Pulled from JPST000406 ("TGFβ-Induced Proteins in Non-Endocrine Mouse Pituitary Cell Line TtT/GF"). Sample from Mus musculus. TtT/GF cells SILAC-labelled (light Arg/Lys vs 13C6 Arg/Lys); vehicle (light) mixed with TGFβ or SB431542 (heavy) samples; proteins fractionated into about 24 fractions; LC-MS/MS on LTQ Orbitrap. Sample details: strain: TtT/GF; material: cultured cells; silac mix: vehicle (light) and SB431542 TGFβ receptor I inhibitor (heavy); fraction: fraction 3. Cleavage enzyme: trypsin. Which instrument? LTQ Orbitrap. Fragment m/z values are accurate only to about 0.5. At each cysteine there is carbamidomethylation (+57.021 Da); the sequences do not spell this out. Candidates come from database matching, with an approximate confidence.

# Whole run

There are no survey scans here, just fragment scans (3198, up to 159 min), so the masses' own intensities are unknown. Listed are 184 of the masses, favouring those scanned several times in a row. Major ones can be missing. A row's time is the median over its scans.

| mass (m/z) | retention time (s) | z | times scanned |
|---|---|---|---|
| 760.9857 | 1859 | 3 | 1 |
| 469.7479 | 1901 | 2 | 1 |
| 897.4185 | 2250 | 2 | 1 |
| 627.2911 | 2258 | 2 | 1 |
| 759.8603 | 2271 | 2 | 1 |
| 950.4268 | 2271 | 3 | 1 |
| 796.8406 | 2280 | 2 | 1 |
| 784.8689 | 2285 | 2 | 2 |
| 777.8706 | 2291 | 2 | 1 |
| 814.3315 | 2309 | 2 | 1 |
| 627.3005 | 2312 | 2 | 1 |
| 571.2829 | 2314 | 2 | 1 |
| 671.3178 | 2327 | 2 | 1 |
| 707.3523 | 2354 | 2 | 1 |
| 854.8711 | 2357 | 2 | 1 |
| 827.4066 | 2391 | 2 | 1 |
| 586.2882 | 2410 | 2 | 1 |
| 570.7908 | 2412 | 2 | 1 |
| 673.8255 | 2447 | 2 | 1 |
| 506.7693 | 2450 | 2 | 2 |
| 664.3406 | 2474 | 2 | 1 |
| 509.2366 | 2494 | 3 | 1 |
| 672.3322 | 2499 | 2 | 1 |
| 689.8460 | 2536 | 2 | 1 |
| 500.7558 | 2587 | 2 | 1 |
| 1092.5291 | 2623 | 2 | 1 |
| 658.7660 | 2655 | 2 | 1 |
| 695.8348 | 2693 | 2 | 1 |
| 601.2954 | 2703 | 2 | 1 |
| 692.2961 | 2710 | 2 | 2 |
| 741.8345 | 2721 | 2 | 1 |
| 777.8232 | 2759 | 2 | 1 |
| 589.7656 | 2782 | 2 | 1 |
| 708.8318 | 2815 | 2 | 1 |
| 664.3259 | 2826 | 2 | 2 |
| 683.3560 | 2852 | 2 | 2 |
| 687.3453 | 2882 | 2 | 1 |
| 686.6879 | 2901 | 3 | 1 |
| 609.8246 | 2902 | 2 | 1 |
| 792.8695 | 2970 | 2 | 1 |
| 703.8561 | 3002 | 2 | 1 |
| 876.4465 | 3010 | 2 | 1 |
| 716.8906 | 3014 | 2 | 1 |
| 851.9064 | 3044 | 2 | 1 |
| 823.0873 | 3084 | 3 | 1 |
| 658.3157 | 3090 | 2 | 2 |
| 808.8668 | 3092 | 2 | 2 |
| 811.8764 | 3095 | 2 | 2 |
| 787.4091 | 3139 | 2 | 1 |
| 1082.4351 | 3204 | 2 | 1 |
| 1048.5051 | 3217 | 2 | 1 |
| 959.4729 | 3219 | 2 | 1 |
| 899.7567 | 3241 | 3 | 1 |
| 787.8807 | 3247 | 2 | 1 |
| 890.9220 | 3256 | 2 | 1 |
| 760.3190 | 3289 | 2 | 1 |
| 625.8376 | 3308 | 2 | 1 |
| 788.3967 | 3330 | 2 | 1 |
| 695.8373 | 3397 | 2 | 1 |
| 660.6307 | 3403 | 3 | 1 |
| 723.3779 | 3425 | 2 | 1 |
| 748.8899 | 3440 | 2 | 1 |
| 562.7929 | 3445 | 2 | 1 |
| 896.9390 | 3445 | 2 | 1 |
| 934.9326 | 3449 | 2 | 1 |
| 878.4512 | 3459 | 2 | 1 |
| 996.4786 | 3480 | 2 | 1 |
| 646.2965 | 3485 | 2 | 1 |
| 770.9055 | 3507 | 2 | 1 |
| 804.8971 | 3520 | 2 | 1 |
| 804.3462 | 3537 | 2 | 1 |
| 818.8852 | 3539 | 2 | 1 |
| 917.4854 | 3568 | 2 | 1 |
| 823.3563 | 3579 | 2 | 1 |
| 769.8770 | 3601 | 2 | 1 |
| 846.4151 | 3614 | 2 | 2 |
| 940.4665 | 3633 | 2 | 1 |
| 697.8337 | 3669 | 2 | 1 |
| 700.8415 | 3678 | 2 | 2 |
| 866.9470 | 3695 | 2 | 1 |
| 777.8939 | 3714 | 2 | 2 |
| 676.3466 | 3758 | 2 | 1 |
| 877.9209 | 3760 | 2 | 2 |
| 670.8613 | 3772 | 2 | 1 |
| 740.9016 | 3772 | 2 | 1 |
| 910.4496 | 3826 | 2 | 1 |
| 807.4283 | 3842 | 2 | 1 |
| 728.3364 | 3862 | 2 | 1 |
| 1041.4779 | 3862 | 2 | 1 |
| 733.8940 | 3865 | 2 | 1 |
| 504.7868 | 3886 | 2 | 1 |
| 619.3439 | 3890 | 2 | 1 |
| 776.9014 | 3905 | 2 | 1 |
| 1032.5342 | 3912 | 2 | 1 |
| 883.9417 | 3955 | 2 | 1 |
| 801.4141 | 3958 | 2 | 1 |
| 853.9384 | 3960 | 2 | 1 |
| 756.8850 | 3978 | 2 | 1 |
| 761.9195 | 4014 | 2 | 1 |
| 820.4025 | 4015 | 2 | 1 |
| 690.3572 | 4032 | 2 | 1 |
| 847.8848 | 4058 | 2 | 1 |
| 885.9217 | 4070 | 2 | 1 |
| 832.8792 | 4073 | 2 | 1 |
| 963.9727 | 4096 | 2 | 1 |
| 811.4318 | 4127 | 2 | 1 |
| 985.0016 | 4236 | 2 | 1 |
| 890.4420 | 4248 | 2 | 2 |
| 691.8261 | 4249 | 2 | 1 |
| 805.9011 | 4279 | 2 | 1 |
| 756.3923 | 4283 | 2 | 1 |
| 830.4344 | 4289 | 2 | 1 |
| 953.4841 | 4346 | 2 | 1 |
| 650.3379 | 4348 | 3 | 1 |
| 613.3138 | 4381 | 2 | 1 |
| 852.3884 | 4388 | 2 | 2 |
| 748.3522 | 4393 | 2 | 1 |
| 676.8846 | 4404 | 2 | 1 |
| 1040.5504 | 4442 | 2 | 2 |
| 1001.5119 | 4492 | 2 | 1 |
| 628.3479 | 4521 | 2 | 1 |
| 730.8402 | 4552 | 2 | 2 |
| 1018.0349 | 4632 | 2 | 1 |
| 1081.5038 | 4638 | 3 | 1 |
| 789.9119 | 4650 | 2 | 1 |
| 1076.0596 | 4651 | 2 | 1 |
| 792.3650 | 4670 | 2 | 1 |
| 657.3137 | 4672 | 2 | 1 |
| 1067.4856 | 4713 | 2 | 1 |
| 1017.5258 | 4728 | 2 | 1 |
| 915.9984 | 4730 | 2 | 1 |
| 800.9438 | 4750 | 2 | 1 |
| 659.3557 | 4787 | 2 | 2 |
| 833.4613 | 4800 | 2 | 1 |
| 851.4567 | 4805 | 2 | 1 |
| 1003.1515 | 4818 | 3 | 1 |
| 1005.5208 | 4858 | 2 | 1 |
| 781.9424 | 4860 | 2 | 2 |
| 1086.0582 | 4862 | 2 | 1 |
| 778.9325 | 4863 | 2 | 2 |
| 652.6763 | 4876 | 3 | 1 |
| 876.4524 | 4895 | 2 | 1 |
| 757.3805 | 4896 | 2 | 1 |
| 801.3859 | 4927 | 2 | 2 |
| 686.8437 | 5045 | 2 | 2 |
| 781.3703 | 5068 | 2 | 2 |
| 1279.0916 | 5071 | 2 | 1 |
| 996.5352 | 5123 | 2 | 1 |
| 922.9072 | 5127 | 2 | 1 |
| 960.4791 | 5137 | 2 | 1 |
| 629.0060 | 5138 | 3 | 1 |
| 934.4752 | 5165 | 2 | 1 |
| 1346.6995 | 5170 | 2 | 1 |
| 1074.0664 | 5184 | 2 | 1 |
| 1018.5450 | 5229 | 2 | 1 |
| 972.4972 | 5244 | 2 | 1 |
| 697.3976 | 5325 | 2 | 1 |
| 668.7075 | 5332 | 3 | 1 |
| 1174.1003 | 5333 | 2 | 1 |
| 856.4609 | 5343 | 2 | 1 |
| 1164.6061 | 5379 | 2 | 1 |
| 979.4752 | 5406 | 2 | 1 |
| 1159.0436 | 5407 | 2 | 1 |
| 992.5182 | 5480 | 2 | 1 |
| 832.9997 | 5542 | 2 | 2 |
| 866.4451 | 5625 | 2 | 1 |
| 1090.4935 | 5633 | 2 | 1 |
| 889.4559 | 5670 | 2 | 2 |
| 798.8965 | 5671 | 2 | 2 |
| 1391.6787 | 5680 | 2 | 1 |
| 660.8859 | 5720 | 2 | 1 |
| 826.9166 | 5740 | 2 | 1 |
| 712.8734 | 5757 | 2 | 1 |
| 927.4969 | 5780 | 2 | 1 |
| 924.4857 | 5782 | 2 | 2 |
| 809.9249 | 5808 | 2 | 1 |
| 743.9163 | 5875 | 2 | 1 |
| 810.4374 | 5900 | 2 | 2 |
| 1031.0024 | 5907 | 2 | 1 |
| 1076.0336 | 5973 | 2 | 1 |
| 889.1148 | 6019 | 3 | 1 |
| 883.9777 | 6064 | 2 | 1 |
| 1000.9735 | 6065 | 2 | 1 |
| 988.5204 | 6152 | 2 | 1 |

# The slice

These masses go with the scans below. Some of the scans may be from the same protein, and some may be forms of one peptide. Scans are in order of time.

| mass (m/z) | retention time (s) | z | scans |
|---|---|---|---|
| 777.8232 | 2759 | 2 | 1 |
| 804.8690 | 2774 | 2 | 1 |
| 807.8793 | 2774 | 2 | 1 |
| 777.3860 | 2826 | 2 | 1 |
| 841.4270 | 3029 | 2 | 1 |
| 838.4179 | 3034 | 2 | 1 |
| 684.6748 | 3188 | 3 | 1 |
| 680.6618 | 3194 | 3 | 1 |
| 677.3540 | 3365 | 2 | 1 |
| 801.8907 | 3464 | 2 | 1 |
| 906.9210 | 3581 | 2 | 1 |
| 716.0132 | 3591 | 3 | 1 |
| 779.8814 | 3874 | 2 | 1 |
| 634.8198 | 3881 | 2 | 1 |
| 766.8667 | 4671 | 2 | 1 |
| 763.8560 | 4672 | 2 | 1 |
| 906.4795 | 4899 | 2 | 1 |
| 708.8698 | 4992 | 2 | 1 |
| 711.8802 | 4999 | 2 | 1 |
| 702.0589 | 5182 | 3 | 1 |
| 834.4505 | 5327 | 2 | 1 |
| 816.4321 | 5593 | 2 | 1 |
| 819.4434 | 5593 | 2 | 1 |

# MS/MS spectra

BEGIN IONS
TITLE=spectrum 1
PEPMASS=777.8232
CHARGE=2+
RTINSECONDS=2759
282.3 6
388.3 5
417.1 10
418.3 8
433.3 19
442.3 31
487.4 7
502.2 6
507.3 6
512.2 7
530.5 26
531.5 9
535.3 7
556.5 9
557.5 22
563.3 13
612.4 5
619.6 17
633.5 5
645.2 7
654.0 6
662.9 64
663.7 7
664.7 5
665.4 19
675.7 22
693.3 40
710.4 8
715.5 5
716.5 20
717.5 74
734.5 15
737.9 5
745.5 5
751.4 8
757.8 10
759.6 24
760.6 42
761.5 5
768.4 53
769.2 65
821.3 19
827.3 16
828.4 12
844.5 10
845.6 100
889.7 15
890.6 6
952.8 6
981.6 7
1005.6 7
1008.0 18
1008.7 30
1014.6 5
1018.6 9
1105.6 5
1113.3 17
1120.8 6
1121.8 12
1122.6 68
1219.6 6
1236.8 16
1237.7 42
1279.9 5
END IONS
Annotation:
- y(2) +TR[+6.0201], 282.3
- y(3) +C, 442.3
- y(4) +D, 557.5
- y(5) +C, 717.5
- y(6) +Q, 845.6
- y(7) +Y, 1008.7
- y(8) +N, 1122.6
- y(9) +D, 1237.7
- y(9) 2+, 619.6
- b(4), 433.3
- b(6) +NY, 710.4
- b(9) +QCD, 1113.3
- y(8)-NH3, 1105.6
- y(9)-H2O, 1219.6
- b(5)-NH3, 530.5
- b(8)-NH3, 981.6
- p-H2O 2+, 769.2
- b(5)-NH3 iso1, 531.5
Sequences that fit: {"FGLDNYQCDCTR[+6.0201]": 0.99}

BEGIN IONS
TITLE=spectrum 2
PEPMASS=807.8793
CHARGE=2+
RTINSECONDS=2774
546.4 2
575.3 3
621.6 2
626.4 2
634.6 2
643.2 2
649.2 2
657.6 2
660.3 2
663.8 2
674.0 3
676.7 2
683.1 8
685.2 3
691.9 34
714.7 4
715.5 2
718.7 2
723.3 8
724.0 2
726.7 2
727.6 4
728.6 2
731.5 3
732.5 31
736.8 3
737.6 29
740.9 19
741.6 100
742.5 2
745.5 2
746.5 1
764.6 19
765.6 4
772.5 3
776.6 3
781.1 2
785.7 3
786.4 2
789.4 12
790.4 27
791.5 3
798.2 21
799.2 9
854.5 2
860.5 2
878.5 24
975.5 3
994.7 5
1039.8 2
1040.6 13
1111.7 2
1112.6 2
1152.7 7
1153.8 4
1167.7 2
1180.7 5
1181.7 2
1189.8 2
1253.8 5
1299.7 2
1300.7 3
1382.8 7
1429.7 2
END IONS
Annotation:
- y(8), 878.5
- y(9) +R[+6.0201], 1040.6
- y(11) +FL, 1300.7
- y(12) +E, 1429.7
- b(5), 575.3
- b(6) +R[+6.0201], 737.6
- b(8) +PC, 994.7
- b(10) +GT, 1152.7
- b(11) +T, 1253.8
- b(12) +E, 1382.8
- b(12) 2+, 691.9
- b(13) 2+ +V, 741.6
- y(5)-H2O, 546.4
- b(12)-H2O 2+, 683.1
- b(13)-H2O 2+, 732.5
Sequences that fit: {"GQEFLR[+6.0201]PCGTTEVD": 0.99}

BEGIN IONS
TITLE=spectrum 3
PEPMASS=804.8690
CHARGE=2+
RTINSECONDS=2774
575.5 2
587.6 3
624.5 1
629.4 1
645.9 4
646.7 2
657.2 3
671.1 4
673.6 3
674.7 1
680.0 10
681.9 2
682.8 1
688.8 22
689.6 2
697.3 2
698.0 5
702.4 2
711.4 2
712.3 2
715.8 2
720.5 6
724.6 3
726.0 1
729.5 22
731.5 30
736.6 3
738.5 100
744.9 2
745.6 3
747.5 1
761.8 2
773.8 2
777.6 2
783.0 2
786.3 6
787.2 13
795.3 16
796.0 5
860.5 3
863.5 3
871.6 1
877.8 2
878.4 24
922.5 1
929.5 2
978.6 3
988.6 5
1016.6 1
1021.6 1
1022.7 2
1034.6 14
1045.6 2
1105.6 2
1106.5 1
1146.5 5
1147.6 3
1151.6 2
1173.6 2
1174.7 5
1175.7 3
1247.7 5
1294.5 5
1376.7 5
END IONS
Compared with scan 2, the neutral mass is about 6.02 Da lighter. Recurring here: that scan's y(8). Shifted by that mass: that scan's b(6) to 731.5, b(8) to 988.6, b(10) to 1146.5, b(11) to 1247.7, b(12) to 1376.7.
Annotation:
- y(8), 878.4
- y(9) +R, 1034.6
- b(6), 731.5
- b(8) +PC, 988.6
- b(9) +G, 1045.6
- b(10) +T, 1146.5
- b(11) +T, 1247.7
- b(12) +E, 1376.7
- b(12) 2+, 688.8
- b(13) 2+ +V, 738.5
- y(8)-H2O, 860.5
- b(12)-H2O 2+, 680.0
- b(13)-H2O 2+, 729.5
- p-H2O 2+, 796.0
Sequences that fit: {"GQEFLRPCGTTEVD": 0.99}

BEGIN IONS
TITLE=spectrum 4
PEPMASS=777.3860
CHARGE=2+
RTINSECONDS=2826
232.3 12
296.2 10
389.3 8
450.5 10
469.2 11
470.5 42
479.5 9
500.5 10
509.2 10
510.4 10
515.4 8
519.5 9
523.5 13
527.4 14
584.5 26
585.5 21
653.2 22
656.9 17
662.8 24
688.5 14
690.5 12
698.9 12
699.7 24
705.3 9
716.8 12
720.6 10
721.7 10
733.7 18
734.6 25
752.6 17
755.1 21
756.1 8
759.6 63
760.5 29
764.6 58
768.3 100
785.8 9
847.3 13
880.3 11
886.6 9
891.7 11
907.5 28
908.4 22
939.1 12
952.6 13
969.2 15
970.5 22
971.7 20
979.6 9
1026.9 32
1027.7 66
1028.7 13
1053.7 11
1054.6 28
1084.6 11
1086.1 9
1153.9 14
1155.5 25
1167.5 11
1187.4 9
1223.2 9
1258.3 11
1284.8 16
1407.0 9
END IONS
Annotation:
- y(4), 470.5
- y(8), 970.5
- y(9) +G, 1027.7
- y(11) +EQ, 1284.8
- y(12) 2+ +L, 699.7
- b(5), 527.4
- b(6) +G, 584.5
- b(10), 1084.6
- b(7)-H2O, 752.6
- b(9)-NH3 or y(8)-H2O, 952.6
- p-H2O 2+, 768.3
- y(9) iso1, 1028.7
Sequences that fit: {"GVLEQGWQADSTTR[+6.0201]": 0.99}

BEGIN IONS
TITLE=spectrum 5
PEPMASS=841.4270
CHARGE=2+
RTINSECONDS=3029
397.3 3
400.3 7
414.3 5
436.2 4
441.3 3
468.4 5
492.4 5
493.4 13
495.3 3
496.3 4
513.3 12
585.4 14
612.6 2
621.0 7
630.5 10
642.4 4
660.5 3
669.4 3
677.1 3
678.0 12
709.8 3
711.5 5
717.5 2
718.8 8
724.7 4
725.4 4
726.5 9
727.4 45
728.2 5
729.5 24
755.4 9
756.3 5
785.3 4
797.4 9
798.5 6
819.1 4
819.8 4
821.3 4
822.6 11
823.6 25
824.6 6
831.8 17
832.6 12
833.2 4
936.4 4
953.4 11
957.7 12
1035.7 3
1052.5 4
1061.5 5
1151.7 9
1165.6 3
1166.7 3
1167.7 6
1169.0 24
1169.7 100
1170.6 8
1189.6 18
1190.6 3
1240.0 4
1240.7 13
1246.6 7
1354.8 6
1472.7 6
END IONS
Annotation:
- y(4), 436.2
- y(5) +G, 493.4
- y(6) +H, 630.5
- y(7) +V, 729.5
- y(9) +ID, 957.7
- y(11) +PD, 1169.7
- y(11) 2+, 585.4
- y(12) +A, 1240.7
- y(12) 2+, 621.0
- y(13) +N, 1354.8
- y(13) 2+, 678.0
- y(14) 2+ +V, 727.4
- b(5), 513.3
- b(7) +PD, 725.4
- b(10) +IDV, 1052.5
- b(11) +H, 1189.6
- b(12) +G, 1246.6
- b(14) +PE, 1472.7
- y(7)-H2O, 711.5
- y(11)-H2O, 1151.7
- b(5)-H2O, 495.3
- b(5)-NH3, 496.3
- b(9)-NH3, 936.4
- b(10)-NH3, 1035.7
- a(4), 414.3
- y(11) iso1, 1170.6
- b(11) iso1, 1190.6
Sequences that fit: {"LDVNAPDIDVHGPEGK[+6.0201]": 0.99}

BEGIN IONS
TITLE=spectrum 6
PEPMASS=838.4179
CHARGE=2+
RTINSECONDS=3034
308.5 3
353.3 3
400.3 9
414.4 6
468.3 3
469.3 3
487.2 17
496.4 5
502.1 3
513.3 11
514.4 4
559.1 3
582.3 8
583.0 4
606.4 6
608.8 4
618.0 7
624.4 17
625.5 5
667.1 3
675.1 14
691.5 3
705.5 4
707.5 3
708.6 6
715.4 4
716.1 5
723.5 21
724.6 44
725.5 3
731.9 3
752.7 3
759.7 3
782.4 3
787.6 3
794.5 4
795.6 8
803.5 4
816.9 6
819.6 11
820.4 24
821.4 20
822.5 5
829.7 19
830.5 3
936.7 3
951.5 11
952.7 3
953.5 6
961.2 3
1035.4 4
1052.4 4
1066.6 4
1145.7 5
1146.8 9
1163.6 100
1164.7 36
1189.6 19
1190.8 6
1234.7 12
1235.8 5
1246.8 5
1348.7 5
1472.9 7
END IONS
Compared with scan 5, this peptide measures about 6.02 Da lighter. Shared peaks include scan 5's b(5), b(10), b(11) and b(12). Shifted by that mass: scan 5's y(5) to 487.2, y(6) to 624.4, y(7) to 723.5, y(9) to 951.5, y(11) to 1163.6.
Annotation:
- y(5), 487.2
- y(6) +H, 624.4
- y(7) +V, 723.5
- y(9) +ID, 951.5
- y(10) +D, 1066.6
- y(11) +P, 1163.6
- y(12) +A, 1234.7
- y(12) 2+, 618.0
- y(13) +N, 1348.7
- y(13) 2+, 675.1
- y(14) 2+ +V, 724.6
- b(5), 513.3
- b(9), 953.5
- b(10) +V, 1052.4
- b(11) +H, 1189.6
- b(12) +G, 1246.8
- y(5)-H2O, 469.3
- y(6)-H2O, 606.4
- y(7)-H2O, 705.5
- y(11)-H2O, 1145.7
- b(5)-NH3, 496.4
- b(7)-H2O, 707.5
- a(4), 414.4
- a(6) or y(11) 2+, 582.3
- b(8)-H2O or y(8)-H2O, 820.4
- p-H2O 2+, 829.7
- b(5) iso1, 514.4
- y(6) iso1, 625.5
- y(9) iso1, 952.7
- y(11) iso1, 1164.7
- y(12) iso1, 1235.8
Sequences that fit: {"LDVNAPDIDVHGPEGK": 0.99}

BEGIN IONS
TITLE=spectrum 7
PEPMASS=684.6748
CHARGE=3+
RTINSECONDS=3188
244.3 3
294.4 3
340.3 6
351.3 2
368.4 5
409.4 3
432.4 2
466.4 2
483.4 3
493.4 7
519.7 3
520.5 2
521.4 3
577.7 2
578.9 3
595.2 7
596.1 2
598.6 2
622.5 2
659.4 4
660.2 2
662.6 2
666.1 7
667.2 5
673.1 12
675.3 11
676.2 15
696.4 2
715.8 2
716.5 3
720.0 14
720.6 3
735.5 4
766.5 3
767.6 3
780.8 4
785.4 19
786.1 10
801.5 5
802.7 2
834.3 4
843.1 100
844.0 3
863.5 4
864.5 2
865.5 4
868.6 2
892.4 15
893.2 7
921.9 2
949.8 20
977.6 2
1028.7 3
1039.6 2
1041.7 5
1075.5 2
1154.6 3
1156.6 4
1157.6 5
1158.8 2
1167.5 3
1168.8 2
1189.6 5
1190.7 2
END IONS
Annotation:
- y(5), 493.4
- y(6) +E, 622.5
- y(7) +I, 735.5
- y(9) +IE, 977.6
- y(11) +PD, 1189.6
- y(12) 2+ +R[+6.0201], 676.2
- y(13) 2+ +S, 720.0
- y(14) 2+ +M, 785.4
- y(15) 2+ +D, 843.1
- y(16) 2+ +V, 892.4
- y(17) 2+ +N, 949.8
- b(5), 483.4
- b(8) +MSR[+6.0201], 863.5
- b(10) +PD, 1075.5
- b(12) 2+ +IE, 659.4
- b(5)-NH3, 466.4
- y(11) iso1, 1190.7
Sequences that fit: {"GPNVDMSR[+6.0201]PDIEIEGPEGK[+6.0201]": 0.99}

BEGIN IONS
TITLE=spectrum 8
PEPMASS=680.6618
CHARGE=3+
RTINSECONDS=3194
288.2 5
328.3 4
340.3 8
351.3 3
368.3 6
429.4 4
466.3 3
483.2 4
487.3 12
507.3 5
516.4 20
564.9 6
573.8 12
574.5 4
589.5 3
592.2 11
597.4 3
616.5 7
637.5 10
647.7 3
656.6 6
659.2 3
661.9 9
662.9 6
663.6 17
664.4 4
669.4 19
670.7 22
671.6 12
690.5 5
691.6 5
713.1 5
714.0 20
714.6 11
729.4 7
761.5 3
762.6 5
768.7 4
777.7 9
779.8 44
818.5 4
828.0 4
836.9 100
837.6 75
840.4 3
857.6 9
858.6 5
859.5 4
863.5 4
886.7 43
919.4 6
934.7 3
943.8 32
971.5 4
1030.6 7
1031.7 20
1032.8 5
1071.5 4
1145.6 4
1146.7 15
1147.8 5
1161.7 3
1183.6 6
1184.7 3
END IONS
Against scan 7, the neutral mass is about 12.04 Da lighter. The peaks in common include scan 7's b(5). Moved by the same mass, divided by the ion's charge: that scan's y(13) 2+ to 714.0, y(14) 2+ to 779.8, y(15) 2+ to 836.9, y(16) 2+ to 886.7, y(17) 2+ to 943.8.
Annotation:
- y(5), 487.3
- y(6) +E, 616.5
- y(7) +I, 729.4
- y(11), 1183.6
- y(12) 2+ +R, 670.7
- y(13) 2+ +S, 714.0
- y(14) 2+ +M, 779.8
- y(15) 2+ +D, 836.9
- y(16) 2+ +V, 886.7
- y(17) 2+ +N, 943.8
- b(4), 368.3
- b(5) +D, 483.2
- b(8) +MSR, 857.6
- b(11) 2+ +PDI, 592.2
- b(12) 2+ +E, 656.6
- b(13) 2+ +I, 713.1
- b(14) 2+ +E, 777.7
- b(5)-NH3, 466.3
- b(6)-NH3, 597.4
- y(11) iso1, 1184.7
Sequences that fit: {"GPNVDMSRPDIEIEGPEGK": 0.99}

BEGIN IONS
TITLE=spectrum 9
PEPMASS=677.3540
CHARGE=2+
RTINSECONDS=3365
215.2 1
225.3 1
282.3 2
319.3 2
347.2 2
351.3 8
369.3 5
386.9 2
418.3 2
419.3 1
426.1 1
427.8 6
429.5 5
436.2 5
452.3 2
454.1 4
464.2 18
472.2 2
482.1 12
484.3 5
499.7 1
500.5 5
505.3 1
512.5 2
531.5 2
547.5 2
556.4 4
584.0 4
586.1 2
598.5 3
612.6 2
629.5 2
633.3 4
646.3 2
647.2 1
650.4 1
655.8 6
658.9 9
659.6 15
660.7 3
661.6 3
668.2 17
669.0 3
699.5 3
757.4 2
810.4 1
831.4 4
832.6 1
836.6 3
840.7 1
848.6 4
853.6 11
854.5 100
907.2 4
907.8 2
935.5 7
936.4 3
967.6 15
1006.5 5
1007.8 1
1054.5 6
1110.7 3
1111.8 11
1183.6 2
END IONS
Annotation:
- y(3) +FEK[+6.0201], 429.5
- y(5) +EA, 629.5
- y(7) +PQ, 854.5
- y(8) +L, 967.6
- y(8) 2+, 484.3
- y(10) +GS, 1111.8
- y(10) 2+, 556.4
- b(4)-H2O, 369.3
- p-H2O 2+, 668.2
Sequences that fit: {"ELGSLPQEAFEK[+6.0201]": 0.99}

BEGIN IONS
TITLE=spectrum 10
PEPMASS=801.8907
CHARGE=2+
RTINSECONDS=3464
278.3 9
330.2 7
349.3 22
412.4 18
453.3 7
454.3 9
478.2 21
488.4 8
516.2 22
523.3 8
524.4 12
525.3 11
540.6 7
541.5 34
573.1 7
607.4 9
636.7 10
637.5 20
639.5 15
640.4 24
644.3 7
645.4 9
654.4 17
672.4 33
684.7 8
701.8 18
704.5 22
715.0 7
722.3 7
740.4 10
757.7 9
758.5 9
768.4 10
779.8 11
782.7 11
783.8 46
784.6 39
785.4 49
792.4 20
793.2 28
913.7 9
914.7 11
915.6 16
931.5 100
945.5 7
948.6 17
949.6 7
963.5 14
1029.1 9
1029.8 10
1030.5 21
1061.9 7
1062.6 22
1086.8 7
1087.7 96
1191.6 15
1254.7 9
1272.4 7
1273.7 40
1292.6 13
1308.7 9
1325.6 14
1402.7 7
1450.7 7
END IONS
Annotation:
- y(4), 412.4
- y(5) +E, 541.5
- y(6) +V, 640.4
- y(8) +QY, 931.5
- y(9) +V, 1030.5
- y(10) +G, 1087.7
- y(11) +W, 1273.7
- y(11) 2+, 637.5
- y(12) +E, 1402.7
- b(3) +AEE, 330.2
- b(4) +W, 516.2
- b(5) +G, 573.1
- b(6) +V, 672.4
- b(8) +QY, 963.5
- b(9) +V, 1062.6
- b(10) +E, 1191.6
- b(11) +T, 1292.6
- b(13) +SA, 1450.7
- y(5)-H2O, 523.3
- y(5)-NH3, 524.4
- b(6)-H2O, 654.4
- b(8)-H2O, 945.5
- a(4), 488.4
- a(6), 644.3
- p-H2O 2+, 793.2
Sequences that fit: {"AEEWGVQYVETSAK[+6.0201]": 0.99}

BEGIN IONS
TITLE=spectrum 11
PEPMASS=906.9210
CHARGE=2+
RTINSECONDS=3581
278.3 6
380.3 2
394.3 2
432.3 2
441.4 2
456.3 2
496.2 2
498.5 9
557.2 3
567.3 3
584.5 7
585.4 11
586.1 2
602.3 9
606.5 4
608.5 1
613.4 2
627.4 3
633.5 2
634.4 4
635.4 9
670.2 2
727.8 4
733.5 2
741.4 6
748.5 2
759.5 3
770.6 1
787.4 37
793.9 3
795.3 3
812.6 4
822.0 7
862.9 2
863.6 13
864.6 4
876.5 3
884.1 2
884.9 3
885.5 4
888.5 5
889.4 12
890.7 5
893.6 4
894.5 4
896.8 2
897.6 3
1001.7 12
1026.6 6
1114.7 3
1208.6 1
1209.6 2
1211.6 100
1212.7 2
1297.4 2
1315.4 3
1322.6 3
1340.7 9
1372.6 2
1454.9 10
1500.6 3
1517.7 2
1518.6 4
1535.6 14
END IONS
Annotation:
- y(2) +PR[+6.0201], 278.3
- y(3) +Y, 441.4
- y(4) +G, 498.5
- y(5) +E, 627.4
- y(6) +C, 787.4
- y(8) +VD, 1001.7
- y(9) +L, 1114.7
- y(10) +P, 1211.6
- y(10) 2+, 606.5
- y(11) +E, 1340.7
- y(12) +N, 1454.9
- y(12) 2+, 727.8
- y(14) 2+ +GM, 822.0
- b(6), 602.3
- b(8) +PL, 812.6
- b(10) +VD, 1026.6
- b(13) +CEG, 1372.6
- b(14) +Y, 1535.6
- y(7)-NH3, 885.5
- y(11)-H2O, 1322.6
- b(5)-NH3, 456.3
- b(6)-H2O, 584.5
- b(6)-NH3, 585.4
- b(9)-H2O, 893.6
- b(14)-H2O, 1517.7
- b(14)-NH3, 1518.6
- y(10) iso1, 1212.7
Sequences that fit: {"GIGMNEPLVDCEGYPR[+6.0201]": 0.99}

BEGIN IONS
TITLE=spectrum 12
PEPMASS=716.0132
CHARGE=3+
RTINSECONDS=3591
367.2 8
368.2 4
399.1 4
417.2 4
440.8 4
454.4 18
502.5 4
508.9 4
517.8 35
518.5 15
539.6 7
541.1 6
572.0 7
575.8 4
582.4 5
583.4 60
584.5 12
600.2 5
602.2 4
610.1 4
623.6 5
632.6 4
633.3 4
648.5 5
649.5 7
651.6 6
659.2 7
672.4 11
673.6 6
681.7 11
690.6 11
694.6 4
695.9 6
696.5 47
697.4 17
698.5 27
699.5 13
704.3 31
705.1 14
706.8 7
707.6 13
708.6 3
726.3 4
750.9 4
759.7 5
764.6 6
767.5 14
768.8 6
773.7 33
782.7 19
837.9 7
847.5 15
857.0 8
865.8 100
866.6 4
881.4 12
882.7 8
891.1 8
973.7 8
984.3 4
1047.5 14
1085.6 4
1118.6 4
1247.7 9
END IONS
Annotation:
- y(2) +WR[+6.0201], 367.2
- y(3) +S, 454.4
- y(4) +E, 583.4
- y(5) +I, 696.5
- y(6) +A, 767.5
- y(14) 2+, 865.8
- y(16) 2+ +TD, 973.7
- b(4), 417.2
- b(12) 2+, 690.6
- b(14) 2+ +AI, 782.7
- b(10)-H2O, 1118.6
- b(11)-H2O, 1247.7
- b(12)-H2O 2+, 681.7
- y(4) iso1, 584.5
- y(5) iso1, 697.4
Sequences that fit: {"EATDPR[+6.0201]PYEAENAIESWR[+6.0201]": 0.99}

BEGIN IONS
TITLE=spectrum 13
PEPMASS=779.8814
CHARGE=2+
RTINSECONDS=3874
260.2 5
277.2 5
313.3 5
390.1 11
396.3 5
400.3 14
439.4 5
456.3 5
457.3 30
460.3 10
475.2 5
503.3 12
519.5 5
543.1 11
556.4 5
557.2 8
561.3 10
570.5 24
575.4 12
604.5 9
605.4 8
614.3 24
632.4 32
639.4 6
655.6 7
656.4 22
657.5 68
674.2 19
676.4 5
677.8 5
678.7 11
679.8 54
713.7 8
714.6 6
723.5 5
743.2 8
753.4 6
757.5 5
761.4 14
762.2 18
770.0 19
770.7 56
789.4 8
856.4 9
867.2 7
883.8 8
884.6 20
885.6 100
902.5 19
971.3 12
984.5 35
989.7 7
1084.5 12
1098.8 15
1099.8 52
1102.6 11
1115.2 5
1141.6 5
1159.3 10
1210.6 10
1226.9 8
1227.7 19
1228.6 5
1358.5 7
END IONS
Annotation:
- y(2) +CK[+6.0201], 313.3
- y(3) +S, 400.3
- y(4) +G, 457.3
- y(5) +L, 570.5
- y(6) +S, 657.5
- y(8) +DL, 885.6
- y(9) +V, 984.5
- y(10) +D, 1099.8
- y(11) +Q, 1227.7
- y(11) 2+, 614.3
- y(12) 2+ +M, 679.8
- y(13) 2+ +S, 723.5
- b(4), 460.3
- b(5) +D, 575.4
- b(6) +V, 674.2
- b(7) +D, 789.4
- b(8) +L, 902.5
- b(9) +S, 989.7
- b(10) +L, 1102.6
- y(4)-H2O, 439.4
- y(6)-H2O, 639.4
- y(7)-NH3, 753.4
- y(11)-NH3, 1210.6
- b(5)-H2O, 557.2
- b(6)-H2O, 656.4
- b(8)-H2O, 884.6
- b(10)-H2O, 1084.5
- b(11)-H2O, 1141.6
- a(7), 761.4
Sequences that fit: {"ISMQDVDLSLGSCK[+6.0201]": 0.99}

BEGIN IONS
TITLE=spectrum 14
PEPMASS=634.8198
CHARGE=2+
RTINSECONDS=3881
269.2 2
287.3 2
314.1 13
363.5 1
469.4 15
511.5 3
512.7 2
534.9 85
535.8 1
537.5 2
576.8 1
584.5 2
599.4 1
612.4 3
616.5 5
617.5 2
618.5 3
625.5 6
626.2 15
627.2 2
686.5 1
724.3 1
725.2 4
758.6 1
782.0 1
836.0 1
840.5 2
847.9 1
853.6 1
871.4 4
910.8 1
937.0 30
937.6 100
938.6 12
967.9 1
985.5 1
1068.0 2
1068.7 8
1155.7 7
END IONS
Annotation:
- y(4), 511.5
- y(8), 937.6
- y(8) 2+, 469.4
- y(9) +M, 1068.7
- y(9) 2+, 534.9
- y(10) +S, 1155.7
- b(8), 871.4
- b(3)-H2O, 314.1
- b(6)-H2O, 625.5
- y(8) iso1, 938.6
Sequences that fit: {"ISMPDVDLNMK[+6.0201]": 0.99}

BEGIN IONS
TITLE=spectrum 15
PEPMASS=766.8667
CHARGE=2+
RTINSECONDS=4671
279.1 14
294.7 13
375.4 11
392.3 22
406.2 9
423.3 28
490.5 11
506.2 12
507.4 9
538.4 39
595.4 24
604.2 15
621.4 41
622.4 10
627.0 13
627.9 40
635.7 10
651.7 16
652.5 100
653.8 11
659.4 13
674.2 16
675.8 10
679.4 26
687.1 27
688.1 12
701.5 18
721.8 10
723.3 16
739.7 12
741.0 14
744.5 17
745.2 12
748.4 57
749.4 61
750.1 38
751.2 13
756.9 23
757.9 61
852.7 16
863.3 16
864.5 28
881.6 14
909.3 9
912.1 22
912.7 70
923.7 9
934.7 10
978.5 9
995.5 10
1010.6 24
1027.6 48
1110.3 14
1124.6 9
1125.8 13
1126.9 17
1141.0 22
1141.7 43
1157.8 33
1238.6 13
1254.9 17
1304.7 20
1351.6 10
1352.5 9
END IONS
Annotation:
- y(3) +QNR[+6.0201], 423.3
- y(4) +D, 538.4
- y(5) +N, 652.5
- y(7) +FL, 912.7
- y(8) +D, 1027.6
- y(9) +N, 1141.7
- y(10) +L, 1254.9
- y(10) 2+, 627.9
- y(11) 2+ +F, 701.5
- b(2) +MF, 279.1
- b(3) +L, 392.3
- b(4) +N, 506.2
- b(5) +D, 621.4
- b(7) +FL, 881.6
- b(8) +N, 995.5
- b(10) +DQ, 1238.6
- y(8)-NH3, 1010.6
- y(9)-NH3, 1124.6
- b(7)-NH3, 864.5
- b(8)-NH3, 978.5
- p-H2O 2+, 757.9
- b(5) iso1, 622.4
Sequences that fit: {"MFLNDFLNDQNR[+6.0201]": 0.99}

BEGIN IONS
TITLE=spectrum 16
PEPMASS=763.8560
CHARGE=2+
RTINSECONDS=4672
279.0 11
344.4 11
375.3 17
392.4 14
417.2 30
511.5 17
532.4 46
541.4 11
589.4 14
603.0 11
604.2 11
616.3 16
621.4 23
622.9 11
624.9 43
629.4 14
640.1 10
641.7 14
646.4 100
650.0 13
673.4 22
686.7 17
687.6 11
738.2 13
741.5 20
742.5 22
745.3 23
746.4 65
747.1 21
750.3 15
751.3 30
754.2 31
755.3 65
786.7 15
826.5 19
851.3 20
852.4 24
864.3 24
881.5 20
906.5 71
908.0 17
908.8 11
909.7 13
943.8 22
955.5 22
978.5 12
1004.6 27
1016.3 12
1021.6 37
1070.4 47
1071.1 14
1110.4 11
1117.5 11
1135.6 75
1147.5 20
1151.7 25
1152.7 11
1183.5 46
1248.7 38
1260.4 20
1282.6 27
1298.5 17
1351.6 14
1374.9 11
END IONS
Compared with scan 15, this peptide measures about 6.02 Da lighter. Recurring here: scan 15's b(3), b(5) and b(7). Shifted by that mass: that scan's y(3) to 417.2, y(4) to 532.4, y(5) to 646.4, y(7) to 906.5, y(8) to 1021.6.
Annotation:
- y(3) +QNR, 417.2
- y(4) +D, 532.4
- y(5) +N, 646.4
- y(7) +FL, 906.5
- y(8) +D, 1021.6
- y(8) 2+, 511.5
- y(9) +N, 1135.6
- y(10) +L, 1248.7
- y(10) 2+, 624.9
- b(3) +MFL, 392.4
- b(5) +ND, 621.4
- b(7) +FL, 881.5
- y(8)-NH3, 1004.6
- b(6)-NH3, 751.3
- b(8)-NH3, 978.5
- p-H2O 2+, 755.3
Sequences that fit: {"MFLNDFLNDQNR": 0.99}

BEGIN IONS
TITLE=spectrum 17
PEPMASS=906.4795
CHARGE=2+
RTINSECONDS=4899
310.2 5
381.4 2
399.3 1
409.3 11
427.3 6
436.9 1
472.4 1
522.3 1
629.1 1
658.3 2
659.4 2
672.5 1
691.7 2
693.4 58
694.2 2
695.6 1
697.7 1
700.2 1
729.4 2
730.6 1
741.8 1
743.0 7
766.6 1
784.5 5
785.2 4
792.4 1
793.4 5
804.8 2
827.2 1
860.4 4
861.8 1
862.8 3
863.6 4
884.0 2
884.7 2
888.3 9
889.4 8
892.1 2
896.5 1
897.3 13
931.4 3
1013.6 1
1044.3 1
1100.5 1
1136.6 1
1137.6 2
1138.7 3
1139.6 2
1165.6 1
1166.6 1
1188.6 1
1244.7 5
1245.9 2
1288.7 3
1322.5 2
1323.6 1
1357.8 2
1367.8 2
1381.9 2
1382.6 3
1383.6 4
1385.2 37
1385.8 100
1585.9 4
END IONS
Annotation:
- y(8), 860.4
- y(9) +A, 931.4
- y(12) +PFL, 1288.7
- y(13) +P, 1385.8
- y(13) 2+, 693.4
- y(14) 2+ +V, 743.0
- y(15) +T, 1585.9
- y(15) 2+, 793.4
- b(4), 427.3
- y(15)-H2O 2+, 784.5
- b(3)-H2O, 310.2
- b(4)-H2O, 409.3
- b(8)-H2O, 863.6
- p-H2O 2+, 897.3
Sequences that fit: {"IITVPPFLAYGEEGDGK[+6.0201]": 0.99}

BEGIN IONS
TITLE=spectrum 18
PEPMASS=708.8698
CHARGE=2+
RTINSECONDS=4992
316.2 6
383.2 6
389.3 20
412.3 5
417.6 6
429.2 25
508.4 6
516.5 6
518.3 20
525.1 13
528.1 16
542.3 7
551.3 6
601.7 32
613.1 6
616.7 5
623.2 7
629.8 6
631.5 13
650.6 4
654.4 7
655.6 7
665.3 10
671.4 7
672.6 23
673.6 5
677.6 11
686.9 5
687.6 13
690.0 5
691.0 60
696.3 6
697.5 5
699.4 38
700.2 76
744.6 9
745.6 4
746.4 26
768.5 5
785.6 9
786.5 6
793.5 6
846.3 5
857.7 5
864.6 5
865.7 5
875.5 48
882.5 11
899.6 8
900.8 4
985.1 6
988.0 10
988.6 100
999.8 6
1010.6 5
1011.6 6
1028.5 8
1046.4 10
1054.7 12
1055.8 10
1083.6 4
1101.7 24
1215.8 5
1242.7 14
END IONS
Annotation:
- y(3) +TLR, 389.3
- y(4) +E, 518.3
- y(5) +L, 631.5
- y(6) +D, 746.4
- y(7) +E, 875.5
- y(8) +L, 988.6
- y(9) +I, 1101.7
- y(10) +N, 1215.8
- b(3) +NSN, 316.2
- b(4) +I, 429.2
- b(5) +L, 542.3
- b(6) +E, 671.4
- b(8) +DL, 899.6
- b(9) +E, 1028.5
- b(11) +TL, 1242.7
- y(9)-H2O, 1083.6
- b(4)-NH3, 412.3
- b(6)-NH3, 654.4
- b(7)-H2O, 768.5
- b(8)-NH3, 882.5
- b(9)-H2O, 1010.6
- b(9)-NH3, 1011.6
- p-H2O 2+, 700.2
- b(8) iso1, 900.8
Sequences that fit: {"NSNILEDLETLR": 0.99}

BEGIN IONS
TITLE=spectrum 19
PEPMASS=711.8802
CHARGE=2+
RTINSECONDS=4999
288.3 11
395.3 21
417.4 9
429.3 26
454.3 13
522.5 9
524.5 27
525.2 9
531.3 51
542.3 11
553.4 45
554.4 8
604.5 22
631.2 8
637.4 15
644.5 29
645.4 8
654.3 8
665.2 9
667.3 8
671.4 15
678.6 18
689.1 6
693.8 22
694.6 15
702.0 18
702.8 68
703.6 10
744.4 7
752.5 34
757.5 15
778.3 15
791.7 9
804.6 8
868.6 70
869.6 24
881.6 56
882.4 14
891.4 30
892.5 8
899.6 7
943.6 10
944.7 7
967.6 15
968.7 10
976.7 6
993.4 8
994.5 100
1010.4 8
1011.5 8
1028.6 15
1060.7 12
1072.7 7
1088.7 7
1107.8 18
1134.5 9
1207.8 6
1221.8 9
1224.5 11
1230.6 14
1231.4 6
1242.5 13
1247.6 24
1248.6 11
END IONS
Relative to scan 18, the neutral mass is about 6.02 Da heavier. The peaks in common include that scan's b(4), b(5), b(6), b(8) and b(9). Moved by the same mass: scan 18's y(3) to 395.3, y(5) to 637.4, y(6) to 752.5, y(7) to 881.6, y(8) to 994.5.
Annotation:
- y(3) +TLR[+6.0201], 395.3
- y(5) +LE, 637.4
- y(6) +D, 752.5
- y(7) +E, 881.6
- y(8) +L, 994.5
- y(9) +I, 1107.8
- y(10) +N, 1221.8
- b(4), 429.3
- b(5) +L, 542.3
- b(6) +E, 671.4
- b(8) +DL, 899.6
- b(9) +E, 1028.6
- y(8)-H2O, 976.7
- b(6)-NH3, 654.3
- b(9)-H2O, 1010.4
- b(9)-NH3, 1011.5
- a(3), 288.3
- y(4) or b(5)-H2O, 524.5
- p-H2O 2+, 702.8
- y(7) iso1, 882.4
Sequences that fit: {"NSNILEDLETLR[+6.0201]": 0.99}

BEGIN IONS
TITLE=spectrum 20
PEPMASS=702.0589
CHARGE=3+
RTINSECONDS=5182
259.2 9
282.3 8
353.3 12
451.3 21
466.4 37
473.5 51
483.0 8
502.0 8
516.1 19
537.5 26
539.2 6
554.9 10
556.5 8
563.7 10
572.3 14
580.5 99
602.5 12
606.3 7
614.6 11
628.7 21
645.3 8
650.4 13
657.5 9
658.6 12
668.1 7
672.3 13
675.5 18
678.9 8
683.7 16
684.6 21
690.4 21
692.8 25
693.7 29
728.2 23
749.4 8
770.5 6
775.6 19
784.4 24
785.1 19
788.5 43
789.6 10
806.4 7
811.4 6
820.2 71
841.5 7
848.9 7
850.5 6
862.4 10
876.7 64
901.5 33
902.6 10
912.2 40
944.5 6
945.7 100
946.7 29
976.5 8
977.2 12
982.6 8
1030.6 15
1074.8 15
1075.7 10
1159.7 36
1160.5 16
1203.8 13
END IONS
Annotation:
- y(2) +EK[+6.0201], 282.3
- y(3) +A, 353.3
- y(4) +L, 466.4
- y(5) +A, 537.5
- y(9), 945.7
- y(9) 2+, 473.5
- y(10) +E, 1074.8
- y(11) +E, 1203.8
- y(11) 2+, 602.5
- b(6), 675.5
- b(7) +L, 788.5
- b(8) +L, 901.5
- b(9) +E, 1030.6
- b(9) 2+, 516.1
- b(10) +E, 1159.7
- b(10) 2+, 580.5
- b(13) 2+ +PVV, 728.2
- b(14) 2+ +L, 784.4
- b(15) 2+ +A, 820.2
- b(16) 2+ +L, 876.7
- b(17) 2+ +A, 912.2
- b(18) 2+ +E, 976.5
- b(6)-H2O, 657.5
- b(7)-H2O, 770.5
- b(14)-H2O 2+, 775.6
- b(8) 2+ or a(4), 451.3
- b(7) iso1, 789.6
- b(8) iso1, 902.6
- y(9) iso1, 946.7
- y(10) iso1, 1075.7
- b(10) iso1, 1160.5
Sequences that fit: {"HPDEPVLLEEPVVLALAEK[+6.0201]": 0.99}

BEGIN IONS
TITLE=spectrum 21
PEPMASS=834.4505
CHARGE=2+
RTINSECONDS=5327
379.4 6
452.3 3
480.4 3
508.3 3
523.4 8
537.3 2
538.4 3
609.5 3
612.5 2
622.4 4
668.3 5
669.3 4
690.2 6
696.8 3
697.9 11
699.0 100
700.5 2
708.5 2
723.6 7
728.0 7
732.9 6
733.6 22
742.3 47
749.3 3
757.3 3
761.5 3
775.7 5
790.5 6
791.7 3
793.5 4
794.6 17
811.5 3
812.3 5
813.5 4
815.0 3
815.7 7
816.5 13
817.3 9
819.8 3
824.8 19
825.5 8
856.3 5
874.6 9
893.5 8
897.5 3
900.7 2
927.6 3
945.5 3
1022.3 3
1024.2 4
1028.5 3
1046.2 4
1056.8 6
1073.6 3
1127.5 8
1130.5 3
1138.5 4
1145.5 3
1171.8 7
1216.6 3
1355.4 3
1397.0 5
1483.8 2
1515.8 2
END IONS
Annotation:
- y(4), 452.3
- y(5) +A, 523.4
- y(6) +V, 622.4
- y(7) +T, 723.6
- y(8) +A, 794.6
- y(10) +YV, 1056.8
- y(11) +D, 1171.8
- y(13) +PQ, 1397.0
- y(13) 2+, 699.0
- y(14) 2+ +S, 742.3
- b(6), 612.5
- b(8) +YV, 874.6
- b(9) +A, 945.5
- b(12) +TVA, 1216.6
- b(15) +DAL, 1515.8
- y(14)-H2O 2+, 733.6
- b(5)-NH3, 480.4
- b(9)-H2O, 927.6
- p-H2O 2+, 825.5
Sequences that fit: {"ALSPQDYVATVADALK[+6.0201]": 0.99}

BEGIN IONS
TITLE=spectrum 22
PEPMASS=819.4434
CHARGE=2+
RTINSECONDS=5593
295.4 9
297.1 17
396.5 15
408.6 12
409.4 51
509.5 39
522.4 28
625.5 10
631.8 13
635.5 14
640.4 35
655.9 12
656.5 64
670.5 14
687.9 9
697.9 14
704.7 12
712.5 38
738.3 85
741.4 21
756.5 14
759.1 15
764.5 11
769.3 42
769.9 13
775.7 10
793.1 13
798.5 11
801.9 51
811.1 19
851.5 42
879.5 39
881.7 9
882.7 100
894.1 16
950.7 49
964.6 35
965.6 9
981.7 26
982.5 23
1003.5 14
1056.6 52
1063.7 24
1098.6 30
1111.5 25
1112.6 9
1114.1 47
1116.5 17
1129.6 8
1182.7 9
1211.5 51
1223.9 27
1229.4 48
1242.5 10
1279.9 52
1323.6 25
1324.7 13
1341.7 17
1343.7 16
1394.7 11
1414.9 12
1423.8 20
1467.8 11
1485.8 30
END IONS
Annotation:
- y(3) +GSK[+6.0201], 297.1
- y(4) +V, 396.5
- y(5) +L, 509.5
- y(6) +F, 656.5
- y(7) +L, 769.3
- y(8) +L, 882.7
- y(9) +V, 981.7
- y(11) +SN, 1182.7
- y(12) +P, 1279.9
- y(13) +D, 1394.7
- y(13) 2+, 697.9
- b(7), 756.5
- b(10) +LLF, 1129.6
- b(11) +L, 1242.5
- b(12) +V, 1341.7
- b(14) +GS, 1485.8
- b(7)-H2O, 738.3
- b(8)-H2O, 851.5
- b(14)-H2O, 1467.8
- y(12) 2+ or b(6)-NH3, 640.4
- b(9)-H2O or y(9)-NH3, 964.6
Sequences that fit: {"ENDPSNVLLFLVGSK[+6.0201]": 0.99}

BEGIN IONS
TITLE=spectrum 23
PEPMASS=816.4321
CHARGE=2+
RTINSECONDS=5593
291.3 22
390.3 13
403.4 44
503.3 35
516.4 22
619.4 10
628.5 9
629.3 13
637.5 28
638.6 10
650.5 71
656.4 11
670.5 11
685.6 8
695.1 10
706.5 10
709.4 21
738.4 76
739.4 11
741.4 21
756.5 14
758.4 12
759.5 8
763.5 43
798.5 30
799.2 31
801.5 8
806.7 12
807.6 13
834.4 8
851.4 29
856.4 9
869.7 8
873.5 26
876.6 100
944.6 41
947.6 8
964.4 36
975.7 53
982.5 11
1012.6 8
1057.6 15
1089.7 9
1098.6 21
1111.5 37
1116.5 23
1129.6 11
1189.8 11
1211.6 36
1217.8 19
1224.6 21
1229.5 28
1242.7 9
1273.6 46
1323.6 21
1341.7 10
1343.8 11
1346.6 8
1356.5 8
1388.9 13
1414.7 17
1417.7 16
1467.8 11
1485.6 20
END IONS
Relative to scan 22, the neutral mass is about 6.02 Da lighter. Recurring here: that scan's b(7), b(10), b(11) and b(12). Shifted by that mass: scan 22's y(3) to 291.3, y(4) to 390.3, y(5) to 503.3, y(6) to 650.5, y(7) to 763.5.
Annotation:
- y(3) +GSK, 291.3
- y(4) +V, 390.3
- y(5) +L, 503.3
- y(6) +F, 650.5
- y(7) +L, 763.5
- y(8) +L, 876.6
- y(9) +V, 975.7
- y(10) +N, 1089.7
- y(12) +PS, 1273.6
- y(12) 2+, 637.5
- y(13) +D, 1388.9
- y(13) 2+, 695.1
- b(7), 756.5
- b(9) +LL, 982.5
- b(10) +F, 1129.6
- b(11) +L, 1242.7
- b(12) +V, 1341.7
- b(7)-H2O, 738.4
- b(8)-H2O, 851.4
- b(9)-H2O, 964.4
- b(11)-H2O, 1224.6
- b(14)-H2O, 1467.8
- a(6), 629.3
- p-H2O 2+, 807.6
- b(7)-H2O iso1, 739.4
Sequences that fit: {"ENDPSNVLLFLVGSK": 0.99}

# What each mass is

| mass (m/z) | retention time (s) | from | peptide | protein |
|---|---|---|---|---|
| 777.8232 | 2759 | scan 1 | FGLDNYQCDCTR[+6.0201] | Ptgs1 |
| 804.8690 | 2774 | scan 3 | GQEFLRPCGTTEVD | P4ha2 |
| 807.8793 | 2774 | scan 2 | GQEFLR[+6.0201]PCGTTEVD | P4ha2 |
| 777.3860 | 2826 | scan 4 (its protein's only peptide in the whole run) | GVLEQGWQADSTTR[+6.0201] | Cops8 (rests on one peptide) |
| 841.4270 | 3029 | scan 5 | LDVNAPDIDVHGPEGK[+6.0201] | Ahnak |
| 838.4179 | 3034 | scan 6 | LDVNAPDIDVHGPEGK | Ahnak |
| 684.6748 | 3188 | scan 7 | GPNVDMSR[+6.0201]PDIEIEGPEGK[+6.0201] | Ahnak |
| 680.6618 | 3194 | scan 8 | GPNVDMSRPDIEIEGPEGK | Ahnak |
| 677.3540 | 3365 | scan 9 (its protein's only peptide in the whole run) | ELGSLPQEAFEK[+6.0201] | Smc3 (rests on one peptide) |
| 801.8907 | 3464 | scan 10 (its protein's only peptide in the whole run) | AEEWGVQYVETSAK[+6.0201] | Ralb (rests on one peptide) |
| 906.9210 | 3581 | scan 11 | GIGMNEPLVDCEGYPR[+6.0201] | Psmd9 |
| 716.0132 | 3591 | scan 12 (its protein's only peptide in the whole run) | EATDPR[+6.0201]PYEAENAIESWR[+6.0201] | Capza2 (rests on one peptide) |
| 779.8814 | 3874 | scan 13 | ISMQDVDLSLGSCK[+6.0201] | Ahnak |
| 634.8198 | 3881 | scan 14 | ISMPDVDLNMK[+6.0201] | Ahnak |
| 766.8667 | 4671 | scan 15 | MFLNDFLNDQNR[+6.0201] | Hmgcs1 |
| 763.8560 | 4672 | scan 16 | MFLNDFLNDQNR | Hmgcs1 |
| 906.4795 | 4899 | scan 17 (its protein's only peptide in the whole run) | IITVPPFLAYGEEGDGK[+6.0201] | Fkbp9 (rests on one peptide) |
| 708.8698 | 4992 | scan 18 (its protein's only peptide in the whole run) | NSNILEDLETLR | Arcn1 (rests on one peptide) |
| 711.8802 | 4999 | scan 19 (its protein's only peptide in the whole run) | NSNILEDLETLR[+6.0201] | Arcn1 (rests on one peptide) |
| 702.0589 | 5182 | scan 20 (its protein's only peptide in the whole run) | HPDEPVLLEEPVVLALAEK[+6.0201] | Akr1a1 (rests on one peptide) |
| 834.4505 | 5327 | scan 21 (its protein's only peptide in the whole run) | ALSPQDYVATVADALK[+6.0201] | Slc12a9 (rests on one peptide) |
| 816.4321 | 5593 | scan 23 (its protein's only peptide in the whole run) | ENDPSNVLLFLVGSK | Rab34 (rests on one peptide) |
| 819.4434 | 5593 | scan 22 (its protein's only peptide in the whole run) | ENDPSNVLLFLVGSK[+6.0201] | Rab34 (rests on one peptide) |

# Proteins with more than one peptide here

- Scans 5, 6, 7, 8, 13 and 14: 4 peptides of AHNAK nucleoprotein (Ahnak, E9Q616). These scans cover residues 506-519, 1194-1204, 2401-2419 and 2988-3003 of its 5656 residues.